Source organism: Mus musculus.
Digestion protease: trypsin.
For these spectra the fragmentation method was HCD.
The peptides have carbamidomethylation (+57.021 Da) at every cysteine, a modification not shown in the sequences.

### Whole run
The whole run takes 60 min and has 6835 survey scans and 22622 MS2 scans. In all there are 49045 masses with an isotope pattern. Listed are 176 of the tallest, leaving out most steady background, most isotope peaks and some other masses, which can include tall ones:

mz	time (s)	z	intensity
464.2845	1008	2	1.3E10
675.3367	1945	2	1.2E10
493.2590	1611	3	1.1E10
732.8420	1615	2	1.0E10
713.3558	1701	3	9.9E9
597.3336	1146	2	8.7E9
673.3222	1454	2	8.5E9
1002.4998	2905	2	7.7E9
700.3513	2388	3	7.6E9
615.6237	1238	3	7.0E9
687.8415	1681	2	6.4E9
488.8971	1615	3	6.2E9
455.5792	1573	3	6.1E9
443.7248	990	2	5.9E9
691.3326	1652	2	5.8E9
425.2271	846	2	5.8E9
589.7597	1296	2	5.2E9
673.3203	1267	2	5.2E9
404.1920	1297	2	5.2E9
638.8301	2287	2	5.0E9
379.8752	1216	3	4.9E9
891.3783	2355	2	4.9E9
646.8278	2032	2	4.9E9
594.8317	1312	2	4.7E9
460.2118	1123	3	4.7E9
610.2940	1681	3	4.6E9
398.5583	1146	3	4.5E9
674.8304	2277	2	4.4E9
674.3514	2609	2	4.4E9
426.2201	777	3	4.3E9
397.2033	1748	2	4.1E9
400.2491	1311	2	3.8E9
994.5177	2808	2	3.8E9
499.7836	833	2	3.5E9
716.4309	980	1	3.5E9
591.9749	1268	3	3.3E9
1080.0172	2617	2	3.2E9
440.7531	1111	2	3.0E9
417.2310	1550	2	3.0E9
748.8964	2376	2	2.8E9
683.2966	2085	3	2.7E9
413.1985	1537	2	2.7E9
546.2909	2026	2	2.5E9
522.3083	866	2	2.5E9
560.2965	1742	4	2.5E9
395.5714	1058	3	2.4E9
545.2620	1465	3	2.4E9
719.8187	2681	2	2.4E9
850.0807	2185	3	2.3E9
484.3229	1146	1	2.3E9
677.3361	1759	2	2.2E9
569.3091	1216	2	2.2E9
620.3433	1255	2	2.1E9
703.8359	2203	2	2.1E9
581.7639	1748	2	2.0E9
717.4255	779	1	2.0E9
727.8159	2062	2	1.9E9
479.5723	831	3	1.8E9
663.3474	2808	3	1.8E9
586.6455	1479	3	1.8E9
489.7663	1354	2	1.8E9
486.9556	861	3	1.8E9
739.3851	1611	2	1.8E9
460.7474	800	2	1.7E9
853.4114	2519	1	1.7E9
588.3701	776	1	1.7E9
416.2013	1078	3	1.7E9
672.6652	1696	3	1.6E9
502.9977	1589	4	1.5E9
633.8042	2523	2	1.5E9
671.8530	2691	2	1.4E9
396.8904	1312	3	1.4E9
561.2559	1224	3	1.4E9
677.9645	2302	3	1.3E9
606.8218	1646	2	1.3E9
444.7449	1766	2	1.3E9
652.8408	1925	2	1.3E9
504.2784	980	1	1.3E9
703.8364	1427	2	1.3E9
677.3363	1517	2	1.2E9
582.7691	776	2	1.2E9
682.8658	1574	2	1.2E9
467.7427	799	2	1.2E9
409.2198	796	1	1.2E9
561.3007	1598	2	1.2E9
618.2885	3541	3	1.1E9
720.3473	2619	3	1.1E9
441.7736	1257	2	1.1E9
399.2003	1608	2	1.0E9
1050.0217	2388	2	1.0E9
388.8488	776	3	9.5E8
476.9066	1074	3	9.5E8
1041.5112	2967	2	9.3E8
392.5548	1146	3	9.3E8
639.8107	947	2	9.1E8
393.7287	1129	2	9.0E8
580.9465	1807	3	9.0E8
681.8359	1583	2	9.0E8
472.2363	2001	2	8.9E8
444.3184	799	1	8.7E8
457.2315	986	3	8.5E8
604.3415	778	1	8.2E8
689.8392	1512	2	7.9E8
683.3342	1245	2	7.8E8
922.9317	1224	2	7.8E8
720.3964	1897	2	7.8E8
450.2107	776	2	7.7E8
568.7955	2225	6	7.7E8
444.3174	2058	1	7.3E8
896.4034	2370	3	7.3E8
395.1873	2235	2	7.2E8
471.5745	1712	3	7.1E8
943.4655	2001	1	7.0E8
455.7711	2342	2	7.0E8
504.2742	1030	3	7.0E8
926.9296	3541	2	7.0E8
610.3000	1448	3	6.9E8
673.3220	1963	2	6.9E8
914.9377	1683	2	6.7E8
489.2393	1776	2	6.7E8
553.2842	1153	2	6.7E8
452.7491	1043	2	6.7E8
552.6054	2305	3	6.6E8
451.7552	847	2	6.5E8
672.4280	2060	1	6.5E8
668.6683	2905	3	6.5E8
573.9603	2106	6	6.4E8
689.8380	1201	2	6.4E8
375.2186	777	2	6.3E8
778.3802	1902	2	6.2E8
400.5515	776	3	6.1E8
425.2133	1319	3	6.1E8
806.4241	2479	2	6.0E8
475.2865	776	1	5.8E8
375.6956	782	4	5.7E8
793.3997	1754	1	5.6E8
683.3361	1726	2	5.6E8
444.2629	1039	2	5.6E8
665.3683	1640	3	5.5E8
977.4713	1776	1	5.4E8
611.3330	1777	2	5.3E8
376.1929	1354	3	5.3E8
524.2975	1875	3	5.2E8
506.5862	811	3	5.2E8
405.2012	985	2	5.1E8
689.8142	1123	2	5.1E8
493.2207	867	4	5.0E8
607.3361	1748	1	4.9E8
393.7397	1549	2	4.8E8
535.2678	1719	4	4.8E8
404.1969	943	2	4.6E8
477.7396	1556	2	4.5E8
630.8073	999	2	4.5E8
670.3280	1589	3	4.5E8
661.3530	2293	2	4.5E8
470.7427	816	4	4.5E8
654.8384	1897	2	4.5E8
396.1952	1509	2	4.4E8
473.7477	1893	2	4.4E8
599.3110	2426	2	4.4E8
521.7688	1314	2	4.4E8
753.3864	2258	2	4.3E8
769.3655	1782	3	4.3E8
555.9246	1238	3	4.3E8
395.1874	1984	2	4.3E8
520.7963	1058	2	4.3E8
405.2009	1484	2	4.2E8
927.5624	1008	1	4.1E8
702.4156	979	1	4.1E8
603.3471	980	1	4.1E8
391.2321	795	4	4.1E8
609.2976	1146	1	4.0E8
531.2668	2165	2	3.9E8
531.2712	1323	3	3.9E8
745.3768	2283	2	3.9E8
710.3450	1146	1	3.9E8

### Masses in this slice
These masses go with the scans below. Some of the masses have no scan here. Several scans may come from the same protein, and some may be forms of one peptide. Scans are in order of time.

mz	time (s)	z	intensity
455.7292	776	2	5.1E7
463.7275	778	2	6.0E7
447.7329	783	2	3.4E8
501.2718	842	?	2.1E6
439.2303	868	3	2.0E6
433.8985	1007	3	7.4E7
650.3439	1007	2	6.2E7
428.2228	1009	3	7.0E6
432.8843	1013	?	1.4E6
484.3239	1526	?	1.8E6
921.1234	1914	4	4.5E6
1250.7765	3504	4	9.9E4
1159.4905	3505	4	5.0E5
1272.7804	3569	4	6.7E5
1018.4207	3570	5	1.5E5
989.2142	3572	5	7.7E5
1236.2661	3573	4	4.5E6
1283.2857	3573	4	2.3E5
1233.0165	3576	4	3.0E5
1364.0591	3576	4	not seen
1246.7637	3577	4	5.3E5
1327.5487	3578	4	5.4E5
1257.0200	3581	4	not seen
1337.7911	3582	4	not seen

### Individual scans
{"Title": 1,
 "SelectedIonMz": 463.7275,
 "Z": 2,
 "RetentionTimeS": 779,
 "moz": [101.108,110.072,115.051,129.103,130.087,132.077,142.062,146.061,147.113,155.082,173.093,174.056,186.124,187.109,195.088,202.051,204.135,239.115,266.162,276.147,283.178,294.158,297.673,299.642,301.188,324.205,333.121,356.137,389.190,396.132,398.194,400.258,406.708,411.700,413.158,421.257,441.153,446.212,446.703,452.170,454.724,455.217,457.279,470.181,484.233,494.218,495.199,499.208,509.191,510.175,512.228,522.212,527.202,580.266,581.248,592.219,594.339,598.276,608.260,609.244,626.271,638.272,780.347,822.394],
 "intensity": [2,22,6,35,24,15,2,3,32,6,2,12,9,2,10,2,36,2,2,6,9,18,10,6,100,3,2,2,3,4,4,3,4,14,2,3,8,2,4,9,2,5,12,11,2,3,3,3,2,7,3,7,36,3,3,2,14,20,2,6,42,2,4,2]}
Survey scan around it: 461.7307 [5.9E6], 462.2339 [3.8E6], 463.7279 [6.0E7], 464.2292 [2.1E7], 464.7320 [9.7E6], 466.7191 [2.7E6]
Fragment annotation: 147.113 is y1, 204.135 is y2, 301.188 is y3, 400.258 is y4, 457.279 is y5, 594.339 is y6, 297.673 is y6^2, 406.708 is y7^2, 333.121 is b2, 470.181 is b3, 527.202 is b4, 626.271 is b5, 780.347 is b7, 129.103 is y1-H2O, 130.087 is y1-NH3, 186.124 is y2-H2O, 187.109 is y2-NH3, 283.178 is y3-H2O, 398.194 is y7-NH3^2, 452.170 is b3-H2O, 509.191 is b4-H2O, 510.175 is b4-NH3, 608.260 is b5-H2O, 609.244 is b5-NH3, 499.208 is a4, 598.276 is a5, 454.724 is precursor-H2O^2, 455.217 is precursor-NH3^2, 155.082 is int(PG), 195.088 is int(HG), 294.158 is int(HGV), 356.137 is int(W(+31.99)H), 413.158 is int(W(+31.99)HG), 512.228 is int(W(+31.99)HGV), 101.108 is imm. K, 110.072 is imm. H
Candidate: NW(+31.99)HGVPGK (very likely, 90%)
From: Vitronectin (Vtn, P29788) (or a close relative)

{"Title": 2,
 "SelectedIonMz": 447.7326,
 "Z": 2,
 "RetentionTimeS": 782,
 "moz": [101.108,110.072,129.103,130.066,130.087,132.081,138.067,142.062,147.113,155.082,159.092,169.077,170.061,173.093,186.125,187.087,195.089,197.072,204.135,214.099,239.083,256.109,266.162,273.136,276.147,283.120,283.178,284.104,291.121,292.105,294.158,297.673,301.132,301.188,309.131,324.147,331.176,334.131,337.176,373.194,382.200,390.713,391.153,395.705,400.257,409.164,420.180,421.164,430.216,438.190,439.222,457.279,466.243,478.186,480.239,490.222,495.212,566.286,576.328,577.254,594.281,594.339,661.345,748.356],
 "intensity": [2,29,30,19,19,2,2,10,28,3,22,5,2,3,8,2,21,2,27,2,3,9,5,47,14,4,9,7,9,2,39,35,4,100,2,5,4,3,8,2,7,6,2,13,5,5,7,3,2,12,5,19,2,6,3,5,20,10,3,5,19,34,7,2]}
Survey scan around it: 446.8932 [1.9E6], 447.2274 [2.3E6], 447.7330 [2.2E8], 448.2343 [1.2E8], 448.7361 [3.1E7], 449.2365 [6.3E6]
Against scan 1, the neutral mass is about 31.99 Da lighter. Shared peaks include scan 1's y1, y2, y3, y4, y5, y6 and y6^2. Moved by the same mass: that scan's b2 to 301.132, b3 to 438.190, b4 to 495.212, b5 to 594.281, b7 to 748.356.
Fragment annotation: 147.113 is y1, 204.135 is y2, 301.188 is y3, 400.257 is y4, 457.279 is y5, 594.339 is y6, 297.673 is y6^2, 390.713 is y7^2, 301.132 is b2, 438.190 is b3, 495.212 is b4, 594.281 is b5, 748.356 is b7, 129.103 is y1-H2O, 130.087 is y1-NH3, 186.125 is y2-H2O, 283.178 is y3-H2O, 382.200 is y7-NH3^2, 283.120 is b2-H2O, 284.104 is b2-NH3, 420.180 is b3-H2O, 421.164 is b3-NH3, 478.186 is b4-NH3, 577.254 is b5-NH3, 273.136 is a2, 566.286 is a5, 439.222 is precursor-NH3^2, 155.082 is int(PG), 195.089 is int(HG), 294.158 is int(HGV), 324.147 is int(WH), 480.239 is int(WHGV), 101.108 is imm. K, 110.072 is imm. H, 159.092 is imm. W
Candidate: NWHGVPGK (near certain, 99%)
From: Vitronectin (Vtn, P29788) (or a close relative)

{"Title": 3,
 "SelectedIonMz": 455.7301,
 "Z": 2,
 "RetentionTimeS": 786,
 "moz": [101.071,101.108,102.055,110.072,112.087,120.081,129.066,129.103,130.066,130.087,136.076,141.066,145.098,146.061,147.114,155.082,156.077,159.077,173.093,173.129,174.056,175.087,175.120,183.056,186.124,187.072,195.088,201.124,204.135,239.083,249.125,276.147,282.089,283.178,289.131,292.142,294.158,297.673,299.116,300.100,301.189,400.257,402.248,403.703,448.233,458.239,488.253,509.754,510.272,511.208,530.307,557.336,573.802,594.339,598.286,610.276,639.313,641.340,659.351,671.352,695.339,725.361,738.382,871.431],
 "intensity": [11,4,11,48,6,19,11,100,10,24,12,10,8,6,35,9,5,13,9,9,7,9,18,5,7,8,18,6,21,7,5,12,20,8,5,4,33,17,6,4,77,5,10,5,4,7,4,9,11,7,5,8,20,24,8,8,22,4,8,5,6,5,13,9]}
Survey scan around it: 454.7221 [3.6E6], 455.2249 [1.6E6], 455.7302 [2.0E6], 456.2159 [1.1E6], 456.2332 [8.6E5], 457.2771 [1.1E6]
Relative to scan 2, this peptide measures about 16.00 Da heavier. Recurring here: that scan's y1, y2, y3, y4, y6 and y6^2. Moved by the same mass: that scan's b4 to 511.208, b5 to 610.276.
Fragment annotation: 147.114 is y1, 204.135 is y2, 301.189 is y3, 400.257 is y4, 594.339 is y6, 297.673 is y6^2, 511.208 is b4, 610.276 is b5, 129.103 is y1-H2O, 130.087 is y1-NH3, 186.124 is y2-H2O, 283.178 is y3-H2O, 299.116 is b2-H2O, 300.100 is b2-NH3, 289.131 is a2, 294.158 is int(HGV), 101.108 is imm. K, 110.072 is imm. H
Candidate: NW(+15.99)HGVPGK (likely, 75%); else another sequence or form (long shot, 25%)
From: Vitronectin (Vtn, P29788) (or a close relative), if the peptide is right

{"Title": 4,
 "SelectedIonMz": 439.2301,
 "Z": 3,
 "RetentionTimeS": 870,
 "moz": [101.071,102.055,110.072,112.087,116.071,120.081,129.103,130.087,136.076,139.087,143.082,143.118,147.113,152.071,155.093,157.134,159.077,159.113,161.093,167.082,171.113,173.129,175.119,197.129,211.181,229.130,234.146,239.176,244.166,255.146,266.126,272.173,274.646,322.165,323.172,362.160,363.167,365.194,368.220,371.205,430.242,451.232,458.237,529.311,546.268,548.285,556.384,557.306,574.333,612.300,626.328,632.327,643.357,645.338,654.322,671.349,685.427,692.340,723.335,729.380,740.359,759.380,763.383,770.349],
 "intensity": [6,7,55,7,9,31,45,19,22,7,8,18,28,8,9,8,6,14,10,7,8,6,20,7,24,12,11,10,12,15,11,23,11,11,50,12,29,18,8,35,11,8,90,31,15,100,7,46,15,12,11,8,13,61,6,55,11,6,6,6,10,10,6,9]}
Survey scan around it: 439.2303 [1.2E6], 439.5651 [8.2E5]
Fragment annotation: 175.119 is y1, 272.173 is y2, 548.285 is y4, 274.646 is y4^2, 645.338 is y5, 323.172 is y5^2, 759.380 is y6, 371.205 is b3, 458.237 is b4, 557.306 is b5, 671.349 is b6, 255.146 is y2-NH3, 120.081 is b2-NH3^2, 654.322 is b6-NH3, 430.242 is a4, 529.311 is a5, 643.357 is a6, 112.087 is imm. R-NH3, 136.076 is imm. Y
Candidate: RVDSVNPP(+15.99)YPR (toss-up, 60%); else another sequence or form (toss-up, 40%)
From: Vitronectin (Vtn, P29788), if the peptide is right

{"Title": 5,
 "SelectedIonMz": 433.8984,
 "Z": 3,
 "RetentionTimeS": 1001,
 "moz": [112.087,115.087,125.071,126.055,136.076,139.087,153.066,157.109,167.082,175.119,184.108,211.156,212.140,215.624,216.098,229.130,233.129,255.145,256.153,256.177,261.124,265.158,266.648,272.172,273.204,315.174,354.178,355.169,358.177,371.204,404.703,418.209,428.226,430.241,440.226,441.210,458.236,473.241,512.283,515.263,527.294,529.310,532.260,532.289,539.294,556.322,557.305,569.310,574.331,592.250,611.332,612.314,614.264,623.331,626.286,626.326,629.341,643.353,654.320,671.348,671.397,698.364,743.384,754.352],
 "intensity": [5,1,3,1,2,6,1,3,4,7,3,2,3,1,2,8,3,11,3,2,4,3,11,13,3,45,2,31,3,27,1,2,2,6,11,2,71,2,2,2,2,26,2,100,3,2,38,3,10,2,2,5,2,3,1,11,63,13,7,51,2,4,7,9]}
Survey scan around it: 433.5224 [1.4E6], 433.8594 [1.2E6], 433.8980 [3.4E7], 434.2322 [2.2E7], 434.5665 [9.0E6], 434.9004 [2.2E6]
Fragment annotation: 175.119 is y1, 272.172 is y2, 532.289 is y4, 266.648 is y4^2, 629.341 is y5, 315.174 is y5^2, 743.384 is y6, 256.177 is b2, 371.204 is b3, 458.236 is b4, 557.305 is b5, 671.348 is b6, 157.109 is y1-H2O, 255.145 is y2-NH3, 418.209 is y3-NH3, 515.263 is y4-NH3, 612.314 is y5-NH3, 354.178 is b3-NH3, 440.226 is b4-H2O, 441.210 is b4-NH3, 539.294 is b5-H2O, 654.320 is b6-NH3, 430.241 is a4, 529.310 is a5, 643.353 is a6, 428.226 is precursor-NH3^3, 233.129 is int(PY-CO), 261.124 is int(PY), 358.177 is int(PPY), 112.087 is imm. R-NH3, 136.076 is imm. Y
Candidate: RVDSVNPPYPR (near certain, 99%)
From: Vitronectin (Vtn, P29788)

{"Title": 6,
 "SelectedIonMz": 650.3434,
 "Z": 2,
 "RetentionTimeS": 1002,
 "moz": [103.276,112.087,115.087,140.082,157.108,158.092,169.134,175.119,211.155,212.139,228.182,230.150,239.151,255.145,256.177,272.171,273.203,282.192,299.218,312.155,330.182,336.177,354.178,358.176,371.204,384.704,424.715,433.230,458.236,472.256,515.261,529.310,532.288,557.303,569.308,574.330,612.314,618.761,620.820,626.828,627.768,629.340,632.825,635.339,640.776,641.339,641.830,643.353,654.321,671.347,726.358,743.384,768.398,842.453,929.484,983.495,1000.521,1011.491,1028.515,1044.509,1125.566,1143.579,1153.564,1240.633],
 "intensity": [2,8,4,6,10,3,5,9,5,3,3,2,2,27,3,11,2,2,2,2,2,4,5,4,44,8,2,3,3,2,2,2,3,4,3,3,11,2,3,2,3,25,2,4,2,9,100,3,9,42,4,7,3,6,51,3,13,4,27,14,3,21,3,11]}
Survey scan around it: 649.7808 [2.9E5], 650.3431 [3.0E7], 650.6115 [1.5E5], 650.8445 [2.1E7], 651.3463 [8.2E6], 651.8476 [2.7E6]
Same neutral mass as scan 5, in a different charge state and at about the same time. The peaks in common include that scan's b4, b5, b6, y1, y2, y4, y5 and y6.
Fragment annotation: 175.119 is y1, 272.171 is y2, 532.288 is y4, 629.340 is y5, 743.384 is y6, 842.453 is y7, 929.484 is y8, 1044.509 is y9, 1143.579 is y10, 256.177 is b2, 371.204 is b3, 458.236 is b4, 557.303 is b5, 671.347 is b6, 336.177 is b6^2, 768.398 is b7, 384.704 is b7^2, 433.230 is b8^2, 1028.515 is b9, 1125.566 is b10, 157.108 is y1-H2O, 158.092 is y1-NH3, 255.145 is y2-NH3, 515.261 is y4-NH3, 612.314 is y5-NH3, 726.358 is y6-NH3, 239.151 is b2-NH3, 354.178 is b3-NH3, 654.321 is b6-NH3, 424.715 is b8-NH3^2, 1011.491 is b9-NH3, 228.182 is a2, 529.310 is a5, 643.353 is a6, 1000.521 is a9, 641.339 is precursor-H2O^2, 641.830 is precursor-NH3^2, 358.176 is int(PPY), 112.087 is imm. R-NH3
Candidate: RVDSVNPPYPR (near certain, 99%)
From: Vitronectin (Vtn, P29788)

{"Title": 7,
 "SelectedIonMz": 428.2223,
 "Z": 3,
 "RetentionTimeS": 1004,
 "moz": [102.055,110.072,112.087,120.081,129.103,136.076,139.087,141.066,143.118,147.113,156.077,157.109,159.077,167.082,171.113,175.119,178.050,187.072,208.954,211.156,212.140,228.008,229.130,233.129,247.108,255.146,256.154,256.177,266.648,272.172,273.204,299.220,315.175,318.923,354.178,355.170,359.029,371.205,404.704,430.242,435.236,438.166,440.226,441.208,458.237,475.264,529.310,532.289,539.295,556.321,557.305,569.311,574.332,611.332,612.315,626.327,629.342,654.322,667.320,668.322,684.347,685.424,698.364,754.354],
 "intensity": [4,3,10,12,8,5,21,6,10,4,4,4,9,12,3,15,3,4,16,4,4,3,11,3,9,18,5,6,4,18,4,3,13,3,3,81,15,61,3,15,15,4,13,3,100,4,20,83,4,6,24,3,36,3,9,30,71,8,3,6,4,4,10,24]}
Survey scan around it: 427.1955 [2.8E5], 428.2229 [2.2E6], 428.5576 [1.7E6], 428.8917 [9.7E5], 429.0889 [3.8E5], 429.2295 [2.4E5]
Relative to scan 6, this peptide measures about 17.03 Da lighter. Recurring here: scan 6's b2, b3, b4, b5, y1, y2, y4 and y5. Moved by the same mass: scan 6's b6 to 654.322.
Fragment annotation: 175.119 is y1, 272.172 is y2, 435.236 is y3, 532.289 is y4, 266.648 is y4^2, 629.342 is y5, 315.175 is y5^2, 256.177 is b2, 371.205 is b3, 458.237 is b4, 557.305 is b5, 654.322 is b6, 157.109 is y1-H2O, 255.146 is y2-NH3, 612.315 is y5-NH3, 355.170 is y6-NH3^2, 404.704 is y7-NH3^2, 120.081 is b2-NH3^2, 354.178 is b3-NH3, 440.226 is b4-H2O, 441.208 is b4-NH3, 539.295 is b5-H2O, 430.242 is a4, 529.310 is a5, 626.327 is a6, 112.087 is imm. R-NH3, 136.076 is imm. Y
Candidate: RVDSVN(-17.03)PPYPR (very likely, 90%)
From: Vitronectin (Vtn, P29788)

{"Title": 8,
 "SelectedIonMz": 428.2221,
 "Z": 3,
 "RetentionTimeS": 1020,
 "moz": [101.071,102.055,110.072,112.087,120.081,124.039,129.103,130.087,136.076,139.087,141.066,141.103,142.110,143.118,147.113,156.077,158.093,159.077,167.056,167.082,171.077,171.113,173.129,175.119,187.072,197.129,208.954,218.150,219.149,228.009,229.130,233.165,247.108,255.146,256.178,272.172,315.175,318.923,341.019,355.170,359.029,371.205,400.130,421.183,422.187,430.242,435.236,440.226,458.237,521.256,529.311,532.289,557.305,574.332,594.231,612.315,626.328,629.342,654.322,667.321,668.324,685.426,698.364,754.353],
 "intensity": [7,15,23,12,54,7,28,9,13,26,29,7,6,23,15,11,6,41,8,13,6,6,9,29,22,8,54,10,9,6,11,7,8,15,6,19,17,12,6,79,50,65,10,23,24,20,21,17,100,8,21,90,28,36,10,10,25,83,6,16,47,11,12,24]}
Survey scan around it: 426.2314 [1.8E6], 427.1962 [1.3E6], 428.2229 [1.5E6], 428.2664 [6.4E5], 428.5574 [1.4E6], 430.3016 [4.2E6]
The same precursor as scan 7 and at about the same time. Recurring here: that scan's b5, b6, y1, y2, y3, y4, y5 and y5^2.
Fragment annotation: 175.119 is y1, 272.172 is y2, 435.236 is y3, 532.289 is y4, 629.342 is y5, 315.175 is y5^2, 256.178 is b2, 371.205 is b3, 458.237 is b4, 557.305 is b5, 654.322 is b6, 158.093 is y1-NH3, 255.146 is y2-NH3, 612.315 is y5-NH3, 355.170 is y6-NH3^2, 120.081 is b2-NH3^2, 440.226 is b4-H2O, 430.242 is a4, 529.311 is a5, 626.328 is a6, 112.087 is imm. R-NH3, 136.076 is imm. Y
Candidate: RVDSVN(-17.03)PPYPR (very likely, 90%)
From: Vitronectin (Vtn, P29788)

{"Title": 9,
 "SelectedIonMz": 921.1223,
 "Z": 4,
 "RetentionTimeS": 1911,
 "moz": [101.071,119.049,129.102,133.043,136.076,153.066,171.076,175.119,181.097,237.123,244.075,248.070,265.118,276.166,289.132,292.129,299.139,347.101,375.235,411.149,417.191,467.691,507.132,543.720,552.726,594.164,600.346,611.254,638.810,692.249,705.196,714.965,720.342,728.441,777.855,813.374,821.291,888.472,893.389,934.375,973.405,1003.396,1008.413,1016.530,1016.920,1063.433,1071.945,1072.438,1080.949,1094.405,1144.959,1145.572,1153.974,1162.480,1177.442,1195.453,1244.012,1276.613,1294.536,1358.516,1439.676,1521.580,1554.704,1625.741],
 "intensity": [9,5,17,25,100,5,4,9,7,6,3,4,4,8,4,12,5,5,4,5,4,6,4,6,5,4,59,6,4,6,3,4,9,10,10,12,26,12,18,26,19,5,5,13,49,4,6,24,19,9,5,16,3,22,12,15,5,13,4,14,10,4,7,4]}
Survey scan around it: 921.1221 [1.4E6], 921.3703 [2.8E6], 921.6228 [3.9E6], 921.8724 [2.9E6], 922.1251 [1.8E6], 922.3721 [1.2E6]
Fragment annotation: 175.119 is y1, 276.166 is y2, 375.235 is y3, 600.346 is y5, 728.441 is y6, 888.472 is y7, 1016.530 is y8, 1145.572 is y9, 1276.613 is y10, 638.810 is y10^2, 1439.676 is y11, 720.342 is y11^2, 1554.704 is y12, 777.855 is y12^2, 1625.741 is y13, 813.374 is y13^2, 893.389 is y14^2, 973.405 is y15^2, 1016.920 is y16^2, 1080.949 is y17^2, 1162.480 is y18^2, 1244.012 is y19^2, 1294.536 is y20^2, 289.132 is b2, 417.191 is b3, 692.249 is b5, 821.291 is b6, 411.149 is b6^2, 934.375 is b7, 467.691 is b7^2, 1094.405 is b8, 1195.453 is b9, 1358.516 is b10, 1521.580 is b11, 1008.413 is y16-NH3^2, 1071.945 is y17-H2O^2, 1072.438 is y17-NH3^2, 1153.974 is y18-NH3^2, 1177.442 is b9-H2O, 237.123 is int(TY-CO), 248.070 is int(SC), 265.118 is int(TY), 292.129 is int(YQ), 347.101 is int(CAD), 507.132 is int(CCAD), 101.071 is imm. Q, 133.043 is imm. C(cam), 136.076 is imm. Y
Candidate: KCQCDELCTYYQSCCADYMEQCKPQVTR (near certain, 99%)
From: Vitronectin (Vtn, P29788)

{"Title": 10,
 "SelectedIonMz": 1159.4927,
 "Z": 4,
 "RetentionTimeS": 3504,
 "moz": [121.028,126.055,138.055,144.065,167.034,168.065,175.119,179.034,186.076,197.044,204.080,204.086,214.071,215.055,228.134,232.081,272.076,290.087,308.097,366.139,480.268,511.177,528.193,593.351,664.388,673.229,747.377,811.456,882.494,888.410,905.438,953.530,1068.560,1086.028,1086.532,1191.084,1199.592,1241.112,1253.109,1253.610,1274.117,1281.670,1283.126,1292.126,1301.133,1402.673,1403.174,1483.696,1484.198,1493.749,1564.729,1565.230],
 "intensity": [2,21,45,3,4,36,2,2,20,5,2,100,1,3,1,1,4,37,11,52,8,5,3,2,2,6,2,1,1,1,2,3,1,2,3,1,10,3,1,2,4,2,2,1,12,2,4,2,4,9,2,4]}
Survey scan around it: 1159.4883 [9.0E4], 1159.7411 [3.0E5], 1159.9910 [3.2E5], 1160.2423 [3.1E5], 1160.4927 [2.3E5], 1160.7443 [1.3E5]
Fragment annotation: 175.119 is y1, 480.268 is y4, 593.351 is y5, 664.388 is y6, 811.456 is y7, 882.494 is y8, 953.530 is y9, 1068.560 is y10, 1281.670 is y12, 1493.749 is y14, 747.377 is y14^2, 1086.028 is y21^2, 228.134 is b2, 905.438 is b9, 888.410 is b9-NH3, 138.055 is HexNAc fragment oxonium, 144.065 is HexNAc fragment oxonium, 168.065 is HexNAc-2H2O oxonium, 186.076 is HexNAc-H2O oxonium, 204.086 is HexNAc oxonium, 290.087 is NeuGc-H2O oxonium, 308.097 is NeuGc oxonium, 366.139 is HexHexNAc oxonium, 528.193 is Hex2HexNAc oxonium, 1199.592 is Y0^2, 1301.133 is Y1^2, 1402.673 is Y2^2, 1483.696 is Y3^2, 1564.729 is Y4^2, 1086.532 is y21^2 iso1, 1403.174 is Y2^2 iso1, 1484.198 is Y3^2 iso1, 1565.230 is Y4^2 iso1
Candidate: N(+2236.76)ISEGFSGIPDNVDAAFALPAHR (very likely, 90%)
From: Vitronectin (Vtn, P29788)

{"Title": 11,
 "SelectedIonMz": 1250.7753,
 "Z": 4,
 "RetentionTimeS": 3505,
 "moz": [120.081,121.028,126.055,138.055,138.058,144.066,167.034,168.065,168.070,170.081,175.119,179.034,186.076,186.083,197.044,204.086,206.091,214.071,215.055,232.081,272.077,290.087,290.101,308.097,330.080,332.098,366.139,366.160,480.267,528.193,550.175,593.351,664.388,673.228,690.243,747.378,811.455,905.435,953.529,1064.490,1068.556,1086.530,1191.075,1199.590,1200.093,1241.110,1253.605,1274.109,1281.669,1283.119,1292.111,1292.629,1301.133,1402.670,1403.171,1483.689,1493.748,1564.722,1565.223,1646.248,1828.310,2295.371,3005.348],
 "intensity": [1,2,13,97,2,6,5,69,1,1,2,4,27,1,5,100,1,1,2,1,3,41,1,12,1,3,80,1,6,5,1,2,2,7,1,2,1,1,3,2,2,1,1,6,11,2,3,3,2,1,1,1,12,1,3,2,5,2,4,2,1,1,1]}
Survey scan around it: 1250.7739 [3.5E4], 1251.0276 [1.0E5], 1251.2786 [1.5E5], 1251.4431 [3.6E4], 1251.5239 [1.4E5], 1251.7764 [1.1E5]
Fragment annotation: 175.119 is y1, 480.267 is y4, 593.351 is y5, 664.388 is y6, 811.455 is y7, 953.529 is y9, 1068.556 is y10, 1281.669 is y12, 1493.748 is y14, 747.378 is y14^2, 905.435 is b9, 138.055 is HexNAc fragment oxonium, 144.066 is HexNAc fragment oxonium, 168.065 is HexNAc-2H2O oxonium, 186.076 is HexNAc-H2O oxonium, 204.086 is HexNAc oxonium, 290.087 is NeuGc-H2O oxonium, 308.097 is NeuGc oxonium, 366.139 is HexHexNAc oxonium, 528.193 is Hex2HexNAc oxonium, 1199.590 is Y0^2, 1301.133 is Y1^2, 1402.670 is Y2^2, 1483.689 is Y3^2, 1564.722 is Y4^2, 120.081 is imm. F, 1200.093 is Y0^2 iso1, 1403.171 is Y2^2 iso1, 1565.223 is Y4^2 iso1
Candidate: N(+2601.89)ISEGFSGIPDNVDAAFALPAHR (very likely, 90%)
From: Vitronectin (Vtn, P29788)

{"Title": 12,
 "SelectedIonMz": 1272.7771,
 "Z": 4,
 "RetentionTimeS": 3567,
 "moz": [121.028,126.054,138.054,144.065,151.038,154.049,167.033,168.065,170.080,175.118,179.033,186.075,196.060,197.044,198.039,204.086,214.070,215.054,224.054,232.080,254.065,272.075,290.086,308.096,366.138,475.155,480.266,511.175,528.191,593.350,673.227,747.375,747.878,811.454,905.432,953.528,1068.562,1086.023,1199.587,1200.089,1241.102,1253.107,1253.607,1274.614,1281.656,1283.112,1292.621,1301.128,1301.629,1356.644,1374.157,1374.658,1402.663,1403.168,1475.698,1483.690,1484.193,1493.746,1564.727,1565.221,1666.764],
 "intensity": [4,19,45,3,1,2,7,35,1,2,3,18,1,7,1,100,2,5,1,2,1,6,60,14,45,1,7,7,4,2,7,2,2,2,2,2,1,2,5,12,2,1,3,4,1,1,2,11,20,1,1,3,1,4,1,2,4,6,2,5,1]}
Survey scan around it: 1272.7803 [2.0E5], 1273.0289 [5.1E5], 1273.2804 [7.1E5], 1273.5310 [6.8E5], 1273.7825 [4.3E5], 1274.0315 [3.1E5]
Fragment annotation: 175.118 is y1, 480.266 is y4, 593.350 is y5, 811.454 is y7, 953.528 is y9, 1068.562 is y10, 1281.656 is y12, 1493.746 is y14, 747.375 is y14^2, 1086.023 is y21^2, 905.432 is b9, 138.054 is HexNAc fragment oxonium, 144.065 is HexNAc fragment oxonium, 168.065 is HexNAc-2H2O oxonium, 186.075 is HexNAc-H2O oxonium, 204.086 is HexNAc oxonium, 290.086 is NeuGc-H2O oxonium, 308.096 is NeuGc oxonium, 366.138 is HexHexNAc oxonium, 528.191 is Hex2HexNAc oxonium, 1199.587 is Y0^2, 1301.128 is Y1^2, 1374.157 is Y1+Fuc^2, 1402.663 is Y2^2, 1475.698 is Y2+Fuc^2, 1483.690 is Y3^2, 1564.727 is Y4^2, 747.878 is y14^2 iso1, 1200.089 is Y0^2 iso1, 1301.629 is Y1^2 iso1, 1374.658 is Y1+Fuc^2 iso1, 1484.193 is Y3^2 iso1, 1565.221 is Y4^2 iso1
Candidate: N(+2689.91)ISEGFSGIPDNVDAAFALPAHR (very likely, 90%)
From: Vitronectin (Vtn, P29788)

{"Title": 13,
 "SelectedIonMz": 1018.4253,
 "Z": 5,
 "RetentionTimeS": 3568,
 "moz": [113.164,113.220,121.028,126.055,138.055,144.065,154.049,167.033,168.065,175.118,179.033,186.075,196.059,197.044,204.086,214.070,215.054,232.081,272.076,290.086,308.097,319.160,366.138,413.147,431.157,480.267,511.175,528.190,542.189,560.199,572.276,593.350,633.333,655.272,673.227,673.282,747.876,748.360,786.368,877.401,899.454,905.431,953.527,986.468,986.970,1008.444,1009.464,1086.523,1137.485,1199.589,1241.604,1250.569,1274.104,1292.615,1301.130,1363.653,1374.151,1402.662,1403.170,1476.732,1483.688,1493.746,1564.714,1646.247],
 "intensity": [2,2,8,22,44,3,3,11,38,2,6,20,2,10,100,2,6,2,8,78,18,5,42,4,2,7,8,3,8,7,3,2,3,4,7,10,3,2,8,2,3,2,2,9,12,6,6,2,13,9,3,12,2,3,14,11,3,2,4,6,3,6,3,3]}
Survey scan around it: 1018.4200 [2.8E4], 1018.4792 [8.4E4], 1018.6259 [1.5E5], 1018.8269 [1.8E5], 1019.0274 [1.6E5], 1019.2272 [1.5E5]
Fragment annotation: 175.118 is y1, 480.267 is y4, 593.350 is y5, 953.527 is y9, 1493.746 is y14, 905.431 is b9, 138.055 is HexNAc fragment oxonium, 144.065 is HexNAc fragment oxonium, 168.065 is HexNAc-2H2O oxonium, 186.075 is HexNAc-H2O oxonium, 204.086 is HexNAc oxonium, 290.086 is NeuGc-H2O oxonium, 308.097 is NeuGc oxonium, 366.138 is HexHexNAc oxonium, 528.190 is Hex2HexNAc oxonium, 1199.589 is Y0^2, 1301.130 is Y1^2, 1374.151 is Y1+Fuc^2, 1402.662 is Y2^2, 1483.688 is Y3^2, 1564.714 is Y4^2, 1403.170 is Y2^2 iso1
Candidate: N(+2689.91)ISEGFSGIPDNVDAAFALPAHR (very likely, 90%)
From: Vitronectin (Vtn, P29788)

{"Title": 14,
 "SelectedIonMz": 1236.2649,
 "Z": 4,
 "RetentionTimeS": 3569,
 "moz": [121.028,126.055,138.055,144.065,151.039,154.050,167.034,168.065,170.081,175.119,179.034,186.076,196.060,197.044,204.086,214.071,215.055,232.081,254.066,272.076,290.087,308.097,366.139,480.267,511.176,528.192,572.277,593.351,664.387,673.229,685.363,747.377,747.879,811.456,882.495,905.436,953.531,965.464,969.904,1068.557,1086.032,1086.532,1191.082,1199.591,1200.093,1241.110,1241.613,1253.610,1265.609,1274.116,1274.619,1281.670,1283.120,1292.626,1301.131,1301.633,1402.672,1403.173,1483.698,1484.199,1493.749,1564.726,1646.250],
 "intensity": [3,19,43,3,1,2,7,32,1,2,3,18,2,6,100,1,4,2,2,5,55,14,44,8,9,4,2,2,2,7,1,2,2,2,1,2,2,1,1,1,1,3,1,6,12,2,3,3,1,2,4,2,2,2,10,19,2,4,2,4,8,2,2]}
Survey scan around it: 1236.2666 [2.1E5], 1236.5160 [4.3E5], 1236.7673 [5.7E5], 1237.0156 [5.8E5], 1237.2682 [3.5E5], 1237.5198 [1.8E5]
Fragment annotation: 175.119 is y1, 480.267 is y4, 593.351 is y5, 664.387 is y6, 811.456 is y7, 882.495 is y8, 953.531 is y9, 1068.557 is y10, 1281.670 is y12, 1493.749 is y14, 747.377 is y14^2, 1086.032 is y21^2, 905.436 is b9, 138.055 is HexNAc fragment oxonium, 144.065 is HexNAc fragment oxonium, 168.065 is HexNAc-2H2O oxonium, 186.076 is HexNAc-H2O oxonium, 204.086 is HexNAc oxonium, 290.087 is NeuGc-H2O oxonium, 308.097 is NeuGc oxonium, 366.139 is HexHexNAc oxonium, 528.192 is Hex2HexNAc oxonium, 1199.591 is Y0^2, 1301.131 is Y1^2, 1402.672 is Y2^2, 1483.698 is Y3^2, 1564.726 is Y4^2, 747.879 is y14^2 iso1, 1086.532 is y21^2 iso1, 1200.093 is Y0^2 iso1, 1301.633 is Y1^2 iso1, 1403.173 is Y2^2 iso1, 1484.199 is Y3^2 iso1
Candidate: N(+2543.85)ISEGFSGIPDNVDAAFALPAHR (very likely, 90%)
From: Vitronectin (Vtn, P29788)

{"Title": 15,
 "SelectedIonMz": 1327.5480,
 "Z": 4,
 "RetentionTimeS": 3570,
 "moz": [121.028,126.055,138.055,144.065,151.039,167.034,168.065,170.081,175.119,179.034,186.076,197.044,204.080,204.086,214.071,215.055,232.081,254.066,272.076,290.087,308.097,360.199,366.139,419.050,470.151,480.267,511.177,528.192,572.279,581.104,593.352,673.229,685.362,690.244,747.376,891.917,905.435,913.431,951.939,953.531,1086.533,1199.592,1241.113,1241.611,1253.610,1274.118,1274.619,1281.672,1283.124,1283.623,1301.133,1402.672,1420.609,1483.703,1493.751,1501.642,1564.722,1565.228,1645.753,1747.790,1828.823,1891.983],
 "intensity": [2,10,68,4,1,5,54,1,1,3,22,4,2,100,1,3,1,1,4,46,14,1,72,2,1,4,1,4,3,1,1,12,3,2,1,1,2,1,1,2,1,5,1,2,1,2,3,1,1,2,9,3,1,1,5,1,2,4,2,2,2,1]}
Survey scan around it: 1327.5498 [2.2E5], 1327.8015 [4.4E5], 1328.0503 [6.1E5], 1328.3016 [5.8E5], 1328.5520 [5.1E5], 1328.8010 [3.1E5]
Fragment annotation: 175.119 is y1, 480.267 is y4, 593.352 is y5, 953.531 is y9, 1281.672 is y12, 1493.751 is y14, 747.376 is y14^2, 905.435 is b9, 138.055 is HexNAc fragment oxonium, 144.065 is HexNAc fragment oxonium, 168.065 is HexNAc-2H2O oxonium, 186.076 is HexNAc-H2O oxonium, 204.086 is HexNAc oxonium, 290.087 is NeuGc-H2O oxonium, 308.097 is NeuGc oxonium, 366.139 is HexHexNAc oxonium, 528.192 is Hex2HexNAc oxonium, 1199.592 is Y0^2, 1301.133 is Y1^2, 1402.672 is Y2^2, 1483.703 is Y3^2, 1564.722 is Y4^2, 1645.753 is Y5^2, 1565.228 is Y4^2 iso1
Candidate: N(+2908.98)ISEGFSGIPDNVDAAFALPAHR (very likely, 90%)
From: Vitronectin (Vtn, P29788)

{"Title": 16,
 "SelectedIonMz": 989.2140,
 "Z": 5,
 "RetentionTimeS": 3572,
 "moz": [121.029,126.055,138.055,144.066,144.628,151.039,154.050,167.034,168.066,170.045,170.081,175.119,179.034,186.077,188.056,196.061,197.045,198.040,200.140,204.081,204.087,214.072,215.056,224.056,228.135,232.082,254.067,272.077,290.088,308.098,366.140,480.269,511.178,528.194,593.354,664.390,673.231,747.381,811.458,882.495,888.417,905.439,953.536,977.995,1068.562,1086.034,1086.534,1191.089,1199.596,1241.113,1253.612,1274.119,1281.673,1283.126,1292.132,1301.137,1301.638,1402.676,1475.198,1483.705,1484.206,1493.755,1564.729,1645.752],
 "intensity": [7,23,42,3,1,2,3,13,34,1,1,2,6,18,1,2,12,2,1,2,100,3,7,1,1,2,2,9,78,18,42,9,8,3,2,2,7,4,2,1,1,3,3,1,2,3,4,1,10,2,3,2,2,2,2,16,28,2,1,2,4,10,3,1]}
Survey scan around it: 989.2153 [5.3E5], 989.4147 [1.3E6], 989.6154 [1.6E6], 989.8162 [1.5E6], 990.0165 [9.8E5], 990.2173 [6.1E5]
Fragment annotation: 175.119 is y1, 480.269 is y4, 593.354 is y5, 664.390 is y6, 811.458 is y7, 882.495 is y8, 953.536 is y9, 1068.562 is y10, 1281.673 is y12, 1493.755 is y14, 747.381 is y14^2, 977.995 is y19^2, 1086.034 is y21^2, 228.135 is b2, 905.439 is b9, 888.417 is b9-NH3, 200.140 is a2, 138.055 is HexNAc fragment oxonium, 144.066 is HexNAc fragment oxonium, 168.066 is HexNAc-2H2O oxonium, 186.077 is HexNAc-H2O oxonium, 204.087 is HexNAc oxonium, 290.088 is NeuGc-H2O oxonium, 308.098 is NeuGc oxonium, 366.140 is HexHexNAc oxonium, 528.194 is Hex2HexNAc oxonium, 1199.596 is Y0^2, 1301.137 is Y1^2, 1402.676 is Y2^2, 1483.705 is Y3^2, 1564.729 is Y4^2, 1645.752 is Y5^2, 1086.534 is y21^2 iso1, 1301.638 is Y1^2 iso1, 1484.206 is Y3^2 iso1
Candidate: N(+2543.85)ISEGFSGIPDNVDAAFALPAHR (very likely, 90%)
From: Vitronectin (Vtn, P29788)

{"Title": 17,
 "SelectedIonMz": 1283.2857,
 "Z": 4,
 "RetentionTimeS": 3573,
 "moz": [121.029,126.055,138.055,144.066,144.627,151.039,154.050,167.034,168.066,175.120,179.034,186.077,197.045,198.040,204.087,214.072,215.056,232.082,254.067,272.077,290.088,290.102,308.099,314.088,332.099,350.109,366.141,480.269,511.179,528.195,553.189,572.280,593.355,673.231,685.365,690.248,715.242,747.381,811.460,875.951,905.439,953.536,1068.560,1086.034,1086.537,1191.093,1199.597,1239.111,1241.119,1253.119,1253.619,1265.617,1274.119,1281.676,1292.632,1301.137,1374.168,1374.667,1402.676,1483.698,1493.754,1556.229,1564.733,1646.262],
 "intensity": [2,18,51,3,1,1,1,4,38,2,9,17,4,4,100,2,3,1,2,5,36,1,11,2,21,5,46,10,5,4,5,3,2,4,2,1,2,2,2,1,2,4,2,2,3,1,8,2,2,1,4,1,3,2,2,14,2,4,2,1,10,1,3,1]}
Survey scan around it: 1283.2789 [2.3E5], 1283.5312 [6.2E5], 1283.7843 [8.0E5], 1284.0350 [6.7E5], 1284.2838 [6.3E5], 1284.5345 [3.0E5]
Fragment annotation: 175.120 is y1, 480.269 is y4, 593.355 is y5, 811.460 is y7, 953.536 is y9, 1068.560 is y10, 1281.676 is y12, 1493.754 is y14, 747.381 is y14^2, 875.951 is y17^2, 1086.034 is y21^2, 905.439 is b9, 138.055 is HexNAc fragment oxonium, 144.066 is HexNAc fragment oxonium, 168.066 is HexNAc-2H2O oxonium, 186.077 is HexNAc-H2O oxonium, 204.087 is HexNAc oxonium, 366.141 is HexHexNAc oxonium, 528.195 is Hex2HexNAc oxonium, 1199.597 is Y0^2, 1301.137 is Y1^2, 1402.676 is Y2^2, 1483.698 is Y3^2, 1564.733 is Y4^2, 1086.537 is y21^2 iso1
Candidate: NISEGFSGIPDNVDAAFALPAHR with an N-glycan of about 2732 Da, composition not settled (very likely, 90%)
From: Vitronectin (Vtn, P29788)

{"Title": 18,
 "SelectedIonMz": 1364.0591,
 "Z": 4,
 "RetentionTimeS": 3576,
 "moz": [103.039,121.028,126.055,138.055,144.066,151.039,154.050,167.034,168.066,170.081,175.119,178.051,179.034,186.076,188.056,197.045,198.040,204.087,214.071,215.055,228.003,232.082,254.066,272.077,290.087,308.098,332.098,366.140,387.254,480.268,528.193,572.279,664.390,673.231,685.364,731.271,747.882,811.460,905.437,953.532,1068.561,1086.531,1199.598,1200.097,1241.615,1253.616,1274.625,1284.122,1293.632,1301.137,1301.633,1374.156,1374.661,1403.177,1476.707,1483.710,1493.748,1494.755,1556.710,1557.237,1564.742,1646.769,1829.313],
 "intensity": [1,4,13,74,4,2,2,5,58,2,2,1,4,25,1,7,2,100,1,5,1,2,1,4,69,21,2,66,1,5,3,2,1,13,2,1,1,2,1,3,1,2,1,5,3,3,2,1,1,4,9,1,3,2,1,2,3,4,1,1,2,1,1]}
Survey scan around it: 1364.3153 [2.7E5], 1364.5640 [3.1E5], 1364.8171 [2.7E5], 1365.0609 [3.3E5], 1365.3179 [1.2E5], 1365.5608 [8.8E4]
Fragment annotation: 175.119 is y1, 480.268 is y4, 664.390 is y6, 811.460 is y7, 953.532 is y9, 1068.561 is y10, 1493.748 is y14, 905.437 is b9, 138.055 is HexNAc fragment oxonium, 144.066 is HexNAc fragment oxonium, 168.066 is HexNAc-2H2O oxonium, 186.076 is HexNAc-H2O oxonium, 204.087 is HexNAc oxonium, 290.087 is NeuGc-H2O oxonium, 308.098 is NeuGc oxonium, 366.140 is HexHexNAc oxonium, 528.193 is Hex2HexNAc oxonium, 1199.598 is Y0^2, 1301.137 is Y1^2, 1374.156 is Y1+Fuc^2, 1483.710 is Y3^2, 1301.633 is Y1^2 iso1, 1374.661 is Y1+Fuc^2 iso1, 1494.755 is y14 iso1
Candidate: N(+3055.04)ISEGFSGIPDNVDAAFALPAHR (very likely, 90%)
From: Vitronectin (Vtn, P29788)

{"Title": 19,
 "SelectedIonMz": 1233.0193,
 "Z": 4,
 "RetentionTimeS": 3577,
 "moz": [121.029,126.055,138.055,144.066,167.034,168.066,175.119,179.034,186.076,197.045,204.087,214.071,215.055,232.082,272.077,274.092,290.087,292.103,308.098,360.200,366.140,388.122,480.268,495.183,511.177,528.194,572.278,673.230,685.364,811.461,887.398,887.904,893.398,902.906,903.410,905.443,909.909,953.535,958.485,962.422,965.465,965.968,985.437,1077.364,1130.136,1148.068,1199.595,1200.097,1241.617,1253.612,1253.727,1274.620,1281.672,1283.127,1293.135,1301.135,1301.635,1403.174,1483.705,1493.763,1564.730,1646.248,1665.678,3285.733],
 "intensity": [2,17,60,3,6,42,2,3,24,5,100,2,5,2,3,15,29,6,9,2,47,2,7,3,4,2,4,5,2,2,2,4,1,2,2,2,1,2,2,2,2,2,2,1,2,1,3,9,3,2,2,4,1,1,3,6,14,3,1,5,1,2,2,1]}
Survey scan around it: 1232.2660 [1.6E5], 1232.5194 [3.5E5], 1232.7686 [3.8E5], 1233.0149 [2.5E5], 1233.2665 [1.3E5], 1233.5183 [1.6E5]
Fragment annotation: 175.119 is y1, 480.268 is y4, 811.461 is y7, 953.535 is y9, 1281.672 is y12, 1493.763 is y14, 905.443 is b9, 138.055 is HexNAc fragment oxonium, 144.066 is HexNAc fragment oxonium, 168.066 is HexNAc-2H2O oxonium, 186.076 is HexNAc-H2O oxonium, 204.087 is HexNAc oxonium, 274.092 is NeuAc-H2O oxonium, 292.103 is NeuAc oxonium, 366.140 is HexHexNAc oxonium, 528.194 is Hex2HexNAc oxonium, 1199.595 is Y0^2, 1301.135 is Y1^2, 1483.705 is Y3^2, 1564.730 is Y4^2, 1301.635 is Y1^2 iso1
Candidate: NISEGFSGIPDNVDAAFALPAHR with an N-glycan of about 2530 Da, composition not settled, taking the precursor as the M+1 isotope peak (very likely, 90%)
From: Vitronectin (Vtn, P29788)

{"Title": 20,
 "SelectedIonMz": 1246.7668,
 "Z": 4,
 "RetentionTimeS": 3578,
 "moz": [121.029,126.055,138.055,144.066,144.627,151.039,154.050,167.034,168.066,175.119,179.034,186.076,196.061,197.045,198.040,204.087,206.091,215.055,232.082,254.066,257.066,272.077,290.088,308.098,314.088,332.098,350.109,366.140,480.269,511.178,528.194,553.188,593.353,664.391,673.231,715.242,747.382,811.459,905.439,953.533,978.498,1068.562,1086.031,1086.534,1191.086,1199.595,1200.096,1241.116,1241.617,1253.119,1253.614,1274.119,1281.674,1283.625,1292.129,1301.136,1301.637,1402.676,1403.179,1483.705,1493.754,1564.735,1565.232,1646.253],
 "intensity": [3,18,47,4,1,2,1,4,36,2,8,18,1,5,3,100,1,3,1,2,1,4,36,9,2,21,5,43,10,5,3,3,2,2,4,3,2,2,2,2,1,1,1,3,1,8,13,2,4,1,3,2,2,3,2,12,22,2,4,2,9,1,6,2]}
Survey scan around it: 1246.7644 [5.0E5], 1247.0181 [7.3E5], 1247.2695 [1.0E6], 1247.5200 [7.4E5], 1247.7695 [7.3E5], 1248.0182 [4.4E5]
Fragment annotation: 175.119 is y1, 480.269 is y4, 593.353 is y5, 664.391 is y6, 811.459 is y7, 953.533 is y9, 1068.562 is y10, 1281.674 is y12, 1493.754 is y14, 747.382 is y14^2, 1086.031 is y21^2, 905.439 is b9, 138.055 is HexNAc fragment oxonium, 144.066 is HexNAc fragment oxonium, 168.066 is HexNAc-2H2O oxonium, 186.076 is HexNAc-H2O oxonium, 204.087 is HexNAc oxonium, 290.088 is NeuGc-H2O oxonium, 308.098 is NeuGc oxonium, 366.140 is HexHexNAc oxonium, 528.194 is Hex2HexNAc oxonium, 1199.595 is Y0^2, 1301.136 is Y1^2, 1402.676 is Y2^2, 1483.705 is Y3^2, 1564.735 is Y4^2, 1086.534 is y21^2 iso1, 1200.096 is Y0^2 iso1, 1301.637 is Y1^2 iso1, 1403.179 is Y2^2 iso1
Candidate: NISEGFSGIPDNVDAAFALPAHR plus an N-glycan near 2586 Da; its composition is open (very likely, 90%)
From: Vitronectin (Vtn, P29788)

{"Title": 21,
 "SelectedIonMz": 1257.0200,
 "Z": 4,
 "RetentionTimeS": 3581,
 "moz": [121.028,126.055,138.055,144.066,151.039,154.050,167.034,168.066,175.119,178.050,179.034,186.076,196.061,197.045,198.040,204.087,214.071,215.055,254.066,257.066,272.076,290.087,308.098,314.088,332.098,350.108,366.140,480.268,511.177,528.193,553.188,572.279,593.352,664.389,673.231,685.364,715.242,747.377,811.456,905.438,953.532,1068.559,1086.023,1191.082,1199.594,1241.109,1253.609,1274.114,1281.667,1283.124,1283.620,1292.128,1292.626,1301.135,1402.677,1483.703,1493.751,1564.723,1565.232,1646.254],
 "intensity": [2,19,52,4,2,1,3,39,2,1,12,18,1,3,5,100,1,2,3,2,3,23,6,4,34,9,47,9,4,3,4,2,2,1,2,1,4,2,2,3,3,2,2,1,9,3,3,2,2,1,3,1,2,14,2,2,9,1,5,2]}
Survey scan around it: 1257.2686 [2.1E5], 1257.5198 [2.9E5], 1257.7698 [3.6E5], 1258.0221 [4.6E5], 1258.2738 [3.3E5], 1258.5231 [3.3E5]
Fragment annotation: 175.119 is y1, 480.268 is y4, 593.352 is y5, 664.389 is y6, 811.456 is y7, 953.532 is y9, 1068.559 is y10, 1281.667 is y12, 1493.751 is y14, 747.377 is y14^2, 1086.023 is y21^2, 905.438 is b9, 138.055 is HexNAc fragment oxonium, 144.066 is HexNAc fragment oxonium, 168.066 is HexNAc-2H2O oxonium, 186.076 is HexNAc-H2O oxonium, 204.087 is HexNAc oxonium, 290.087 is NeuGc-H2O oxonium, 308.098 is NeuGc oxonium, 366.140 is HexHexNAc oxonium, 528.193 is Hex2HexNAc oxonium, 1199.594 is Y0^2, 1301.135 is Y1^2, 1402.677 is Y2^2, 1483.703 is Y3^2, 1564.723 is Y4^2, 1565.232 is Y4^2 iso1
Candidate: NISEGFSGIPDNVDAAFALPAHR, glycosylated (about 2627 Da of glycan, composition uncertain) (very likely, 90%)
From: Vitronectin (Vtn, P29788)

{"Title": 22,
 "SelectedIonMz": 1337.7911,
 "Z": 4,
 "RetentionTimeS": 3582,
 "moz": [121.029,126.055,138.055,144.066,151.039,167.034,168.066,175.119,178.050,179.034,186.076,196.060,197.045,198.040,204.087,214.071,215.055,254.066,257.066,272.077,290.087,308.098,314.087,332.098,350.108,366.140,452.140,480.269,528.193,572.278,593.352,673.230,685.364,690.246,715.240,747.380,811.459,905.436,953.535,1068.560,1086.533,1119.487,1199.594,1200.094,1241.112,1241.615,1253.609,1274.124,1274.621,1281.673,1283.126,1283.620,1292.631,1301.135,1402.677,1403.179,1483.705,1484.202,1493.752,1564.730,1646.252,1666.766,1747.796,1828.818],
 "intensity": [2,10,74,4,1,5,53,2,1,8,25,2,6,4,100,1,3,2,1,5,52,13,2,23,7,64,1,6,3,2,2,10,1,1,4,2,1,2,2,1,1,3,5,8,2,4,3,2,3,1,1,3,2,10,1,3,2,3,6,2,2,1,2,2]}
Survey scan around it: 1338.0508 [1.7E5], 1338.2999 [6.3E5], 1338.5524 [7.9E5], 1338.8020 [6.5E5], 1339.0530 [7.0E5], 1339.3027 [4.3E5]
Fragment annotation: 175.119 is y1, 480.269 is y4, 593.352 is y5, 811.459 is y7, 953.535 is y9, 1068.560 is y10, 1281.673 is y12, 1493.752 is y14, 747.380 is y14^2, 905.436 is b9, 138.055 is HexNAc fragment oxonium, 144.066 is HexNAc fragment oxonium, 168.066 is HexNAc-2H2O oxonium, 186.076 is HexNAc-H2O oxonium, 204.087 is HexNAc oxonium, 290.087 is NeuGc-H2O oxonium, 308.098 is NeuGc oxonium, 366.140 is HexHexNAc oxonium, 528.193 is Hex2HexNAc oxonium, 1199.594 is Y0^2, 1301.135 is Y1^2, 1402.677 is Y2^2, 1483.705 is Y3^2, 1564.730 is Y4^2, 1200.094 is Y0^2 iso1, 1403.179 is Y2^2 iso1, 1484.202 is Y3^2 iso1
Candidate: NISEGFSGIPDNVDAAFALPAHR plus an N-glycan near 2950 Da; its composition is open (very likely, 90%)
From: Vitronectin (Vtn, P29788)

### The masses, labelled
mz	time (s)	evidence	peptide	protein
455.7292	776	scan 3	NW(+15.99)HGVPGK (uncertain)	Vtn (or a close relative), if the peptide is right
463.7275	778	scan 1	NW(+31.99)HGVPGK	Vtn (or a close relative)
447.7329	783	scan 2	NWHGVPGK	Vtn (or a close relative)
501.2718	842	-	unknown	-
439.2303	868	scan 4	RVDSVNPP(+15.99)YPR (uncertain)	Vtn, if the peptide is right
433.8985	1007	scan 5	RVDSVNPPYPR	Vtn
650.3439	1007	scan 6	RVDSVNPPYPR	Vtn
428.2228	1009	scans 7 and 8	RVDSVN(-17.03)PPYPR	Vtn
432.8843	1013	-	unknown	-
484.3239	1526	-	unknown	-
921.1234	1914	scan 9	KCQCDELCTYYQSCCADYMEQCKPQVTR	Vtn
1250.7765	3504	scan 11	N(+2601.89)ISEGFSGIPDNVDAAFALPAHR	Vtn
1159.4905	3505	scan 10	N(+2236.76)ISEGFSGIPDNVDAAFALPAHR	Vtn
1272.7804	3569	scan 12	N(+2689.91)ISEGFSGIPDNVDAAFALPAHR	Vtn
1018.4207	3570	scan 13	N(+2689.91)ISEGFSGIPDNVDAAFALPAHR	Vtn
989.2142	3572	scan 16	N(+2543.85)ISEGFSGIPDNVDAAFALPAHR	Vtn
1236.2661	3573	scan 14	N(+2543.85)ISEGFSGIPDNVDAAFALPAHR	Vtn
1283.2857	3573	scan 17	NISEGFSGIPDNVDAAFALPAHR, glycosylated (about 2732 Da of glycan, composition uncertain)	Vtn
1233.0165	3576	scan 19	NISEGFSGIPDNVDAAFALPAHR, glycosylated (about 2530 Da of glycan, composition uncertain), taking the precursor as the M+1 isotope peak	Vtn
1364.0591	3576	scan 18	N(+3055.04)ISEGFSGIPDNVDAAFALPAHR	Vtn
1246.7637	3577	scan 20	NISEGFSGIPDNVDAAFALPAHR, glycosylated (about 2586 Da of glycan, composition uncertain)	Vtn
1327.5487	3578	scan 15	N(+2908.98)ISEGFSGIPDNVDAAFALPAHR	Vtn
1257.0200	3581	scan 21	NISEGFSGIPDNVDAAFALPAHR, glycosylated (about 2627 Da of glycan, composition uncertain)	Vtn
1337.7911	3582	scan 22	NISEGFSGIPDNVDAAFALPAHR plus an N-glycan near 2950 Da; its composition is open	Vtn

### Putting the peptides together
- Scans 1, 2, 5, 6, 7, 8, 9, 10, 11, 12, 13, 14, 15, 16, 17, 18, 19, 20, 21 and 22: 4 peptides of Vitronectin (Vtn, P29788). These scans cover residues 37-64, 241-263, 337-344 and 454-464 of its 478 residues. 1 of the peptides could also come from a close relative. Scans 3 and 4 may belong here too.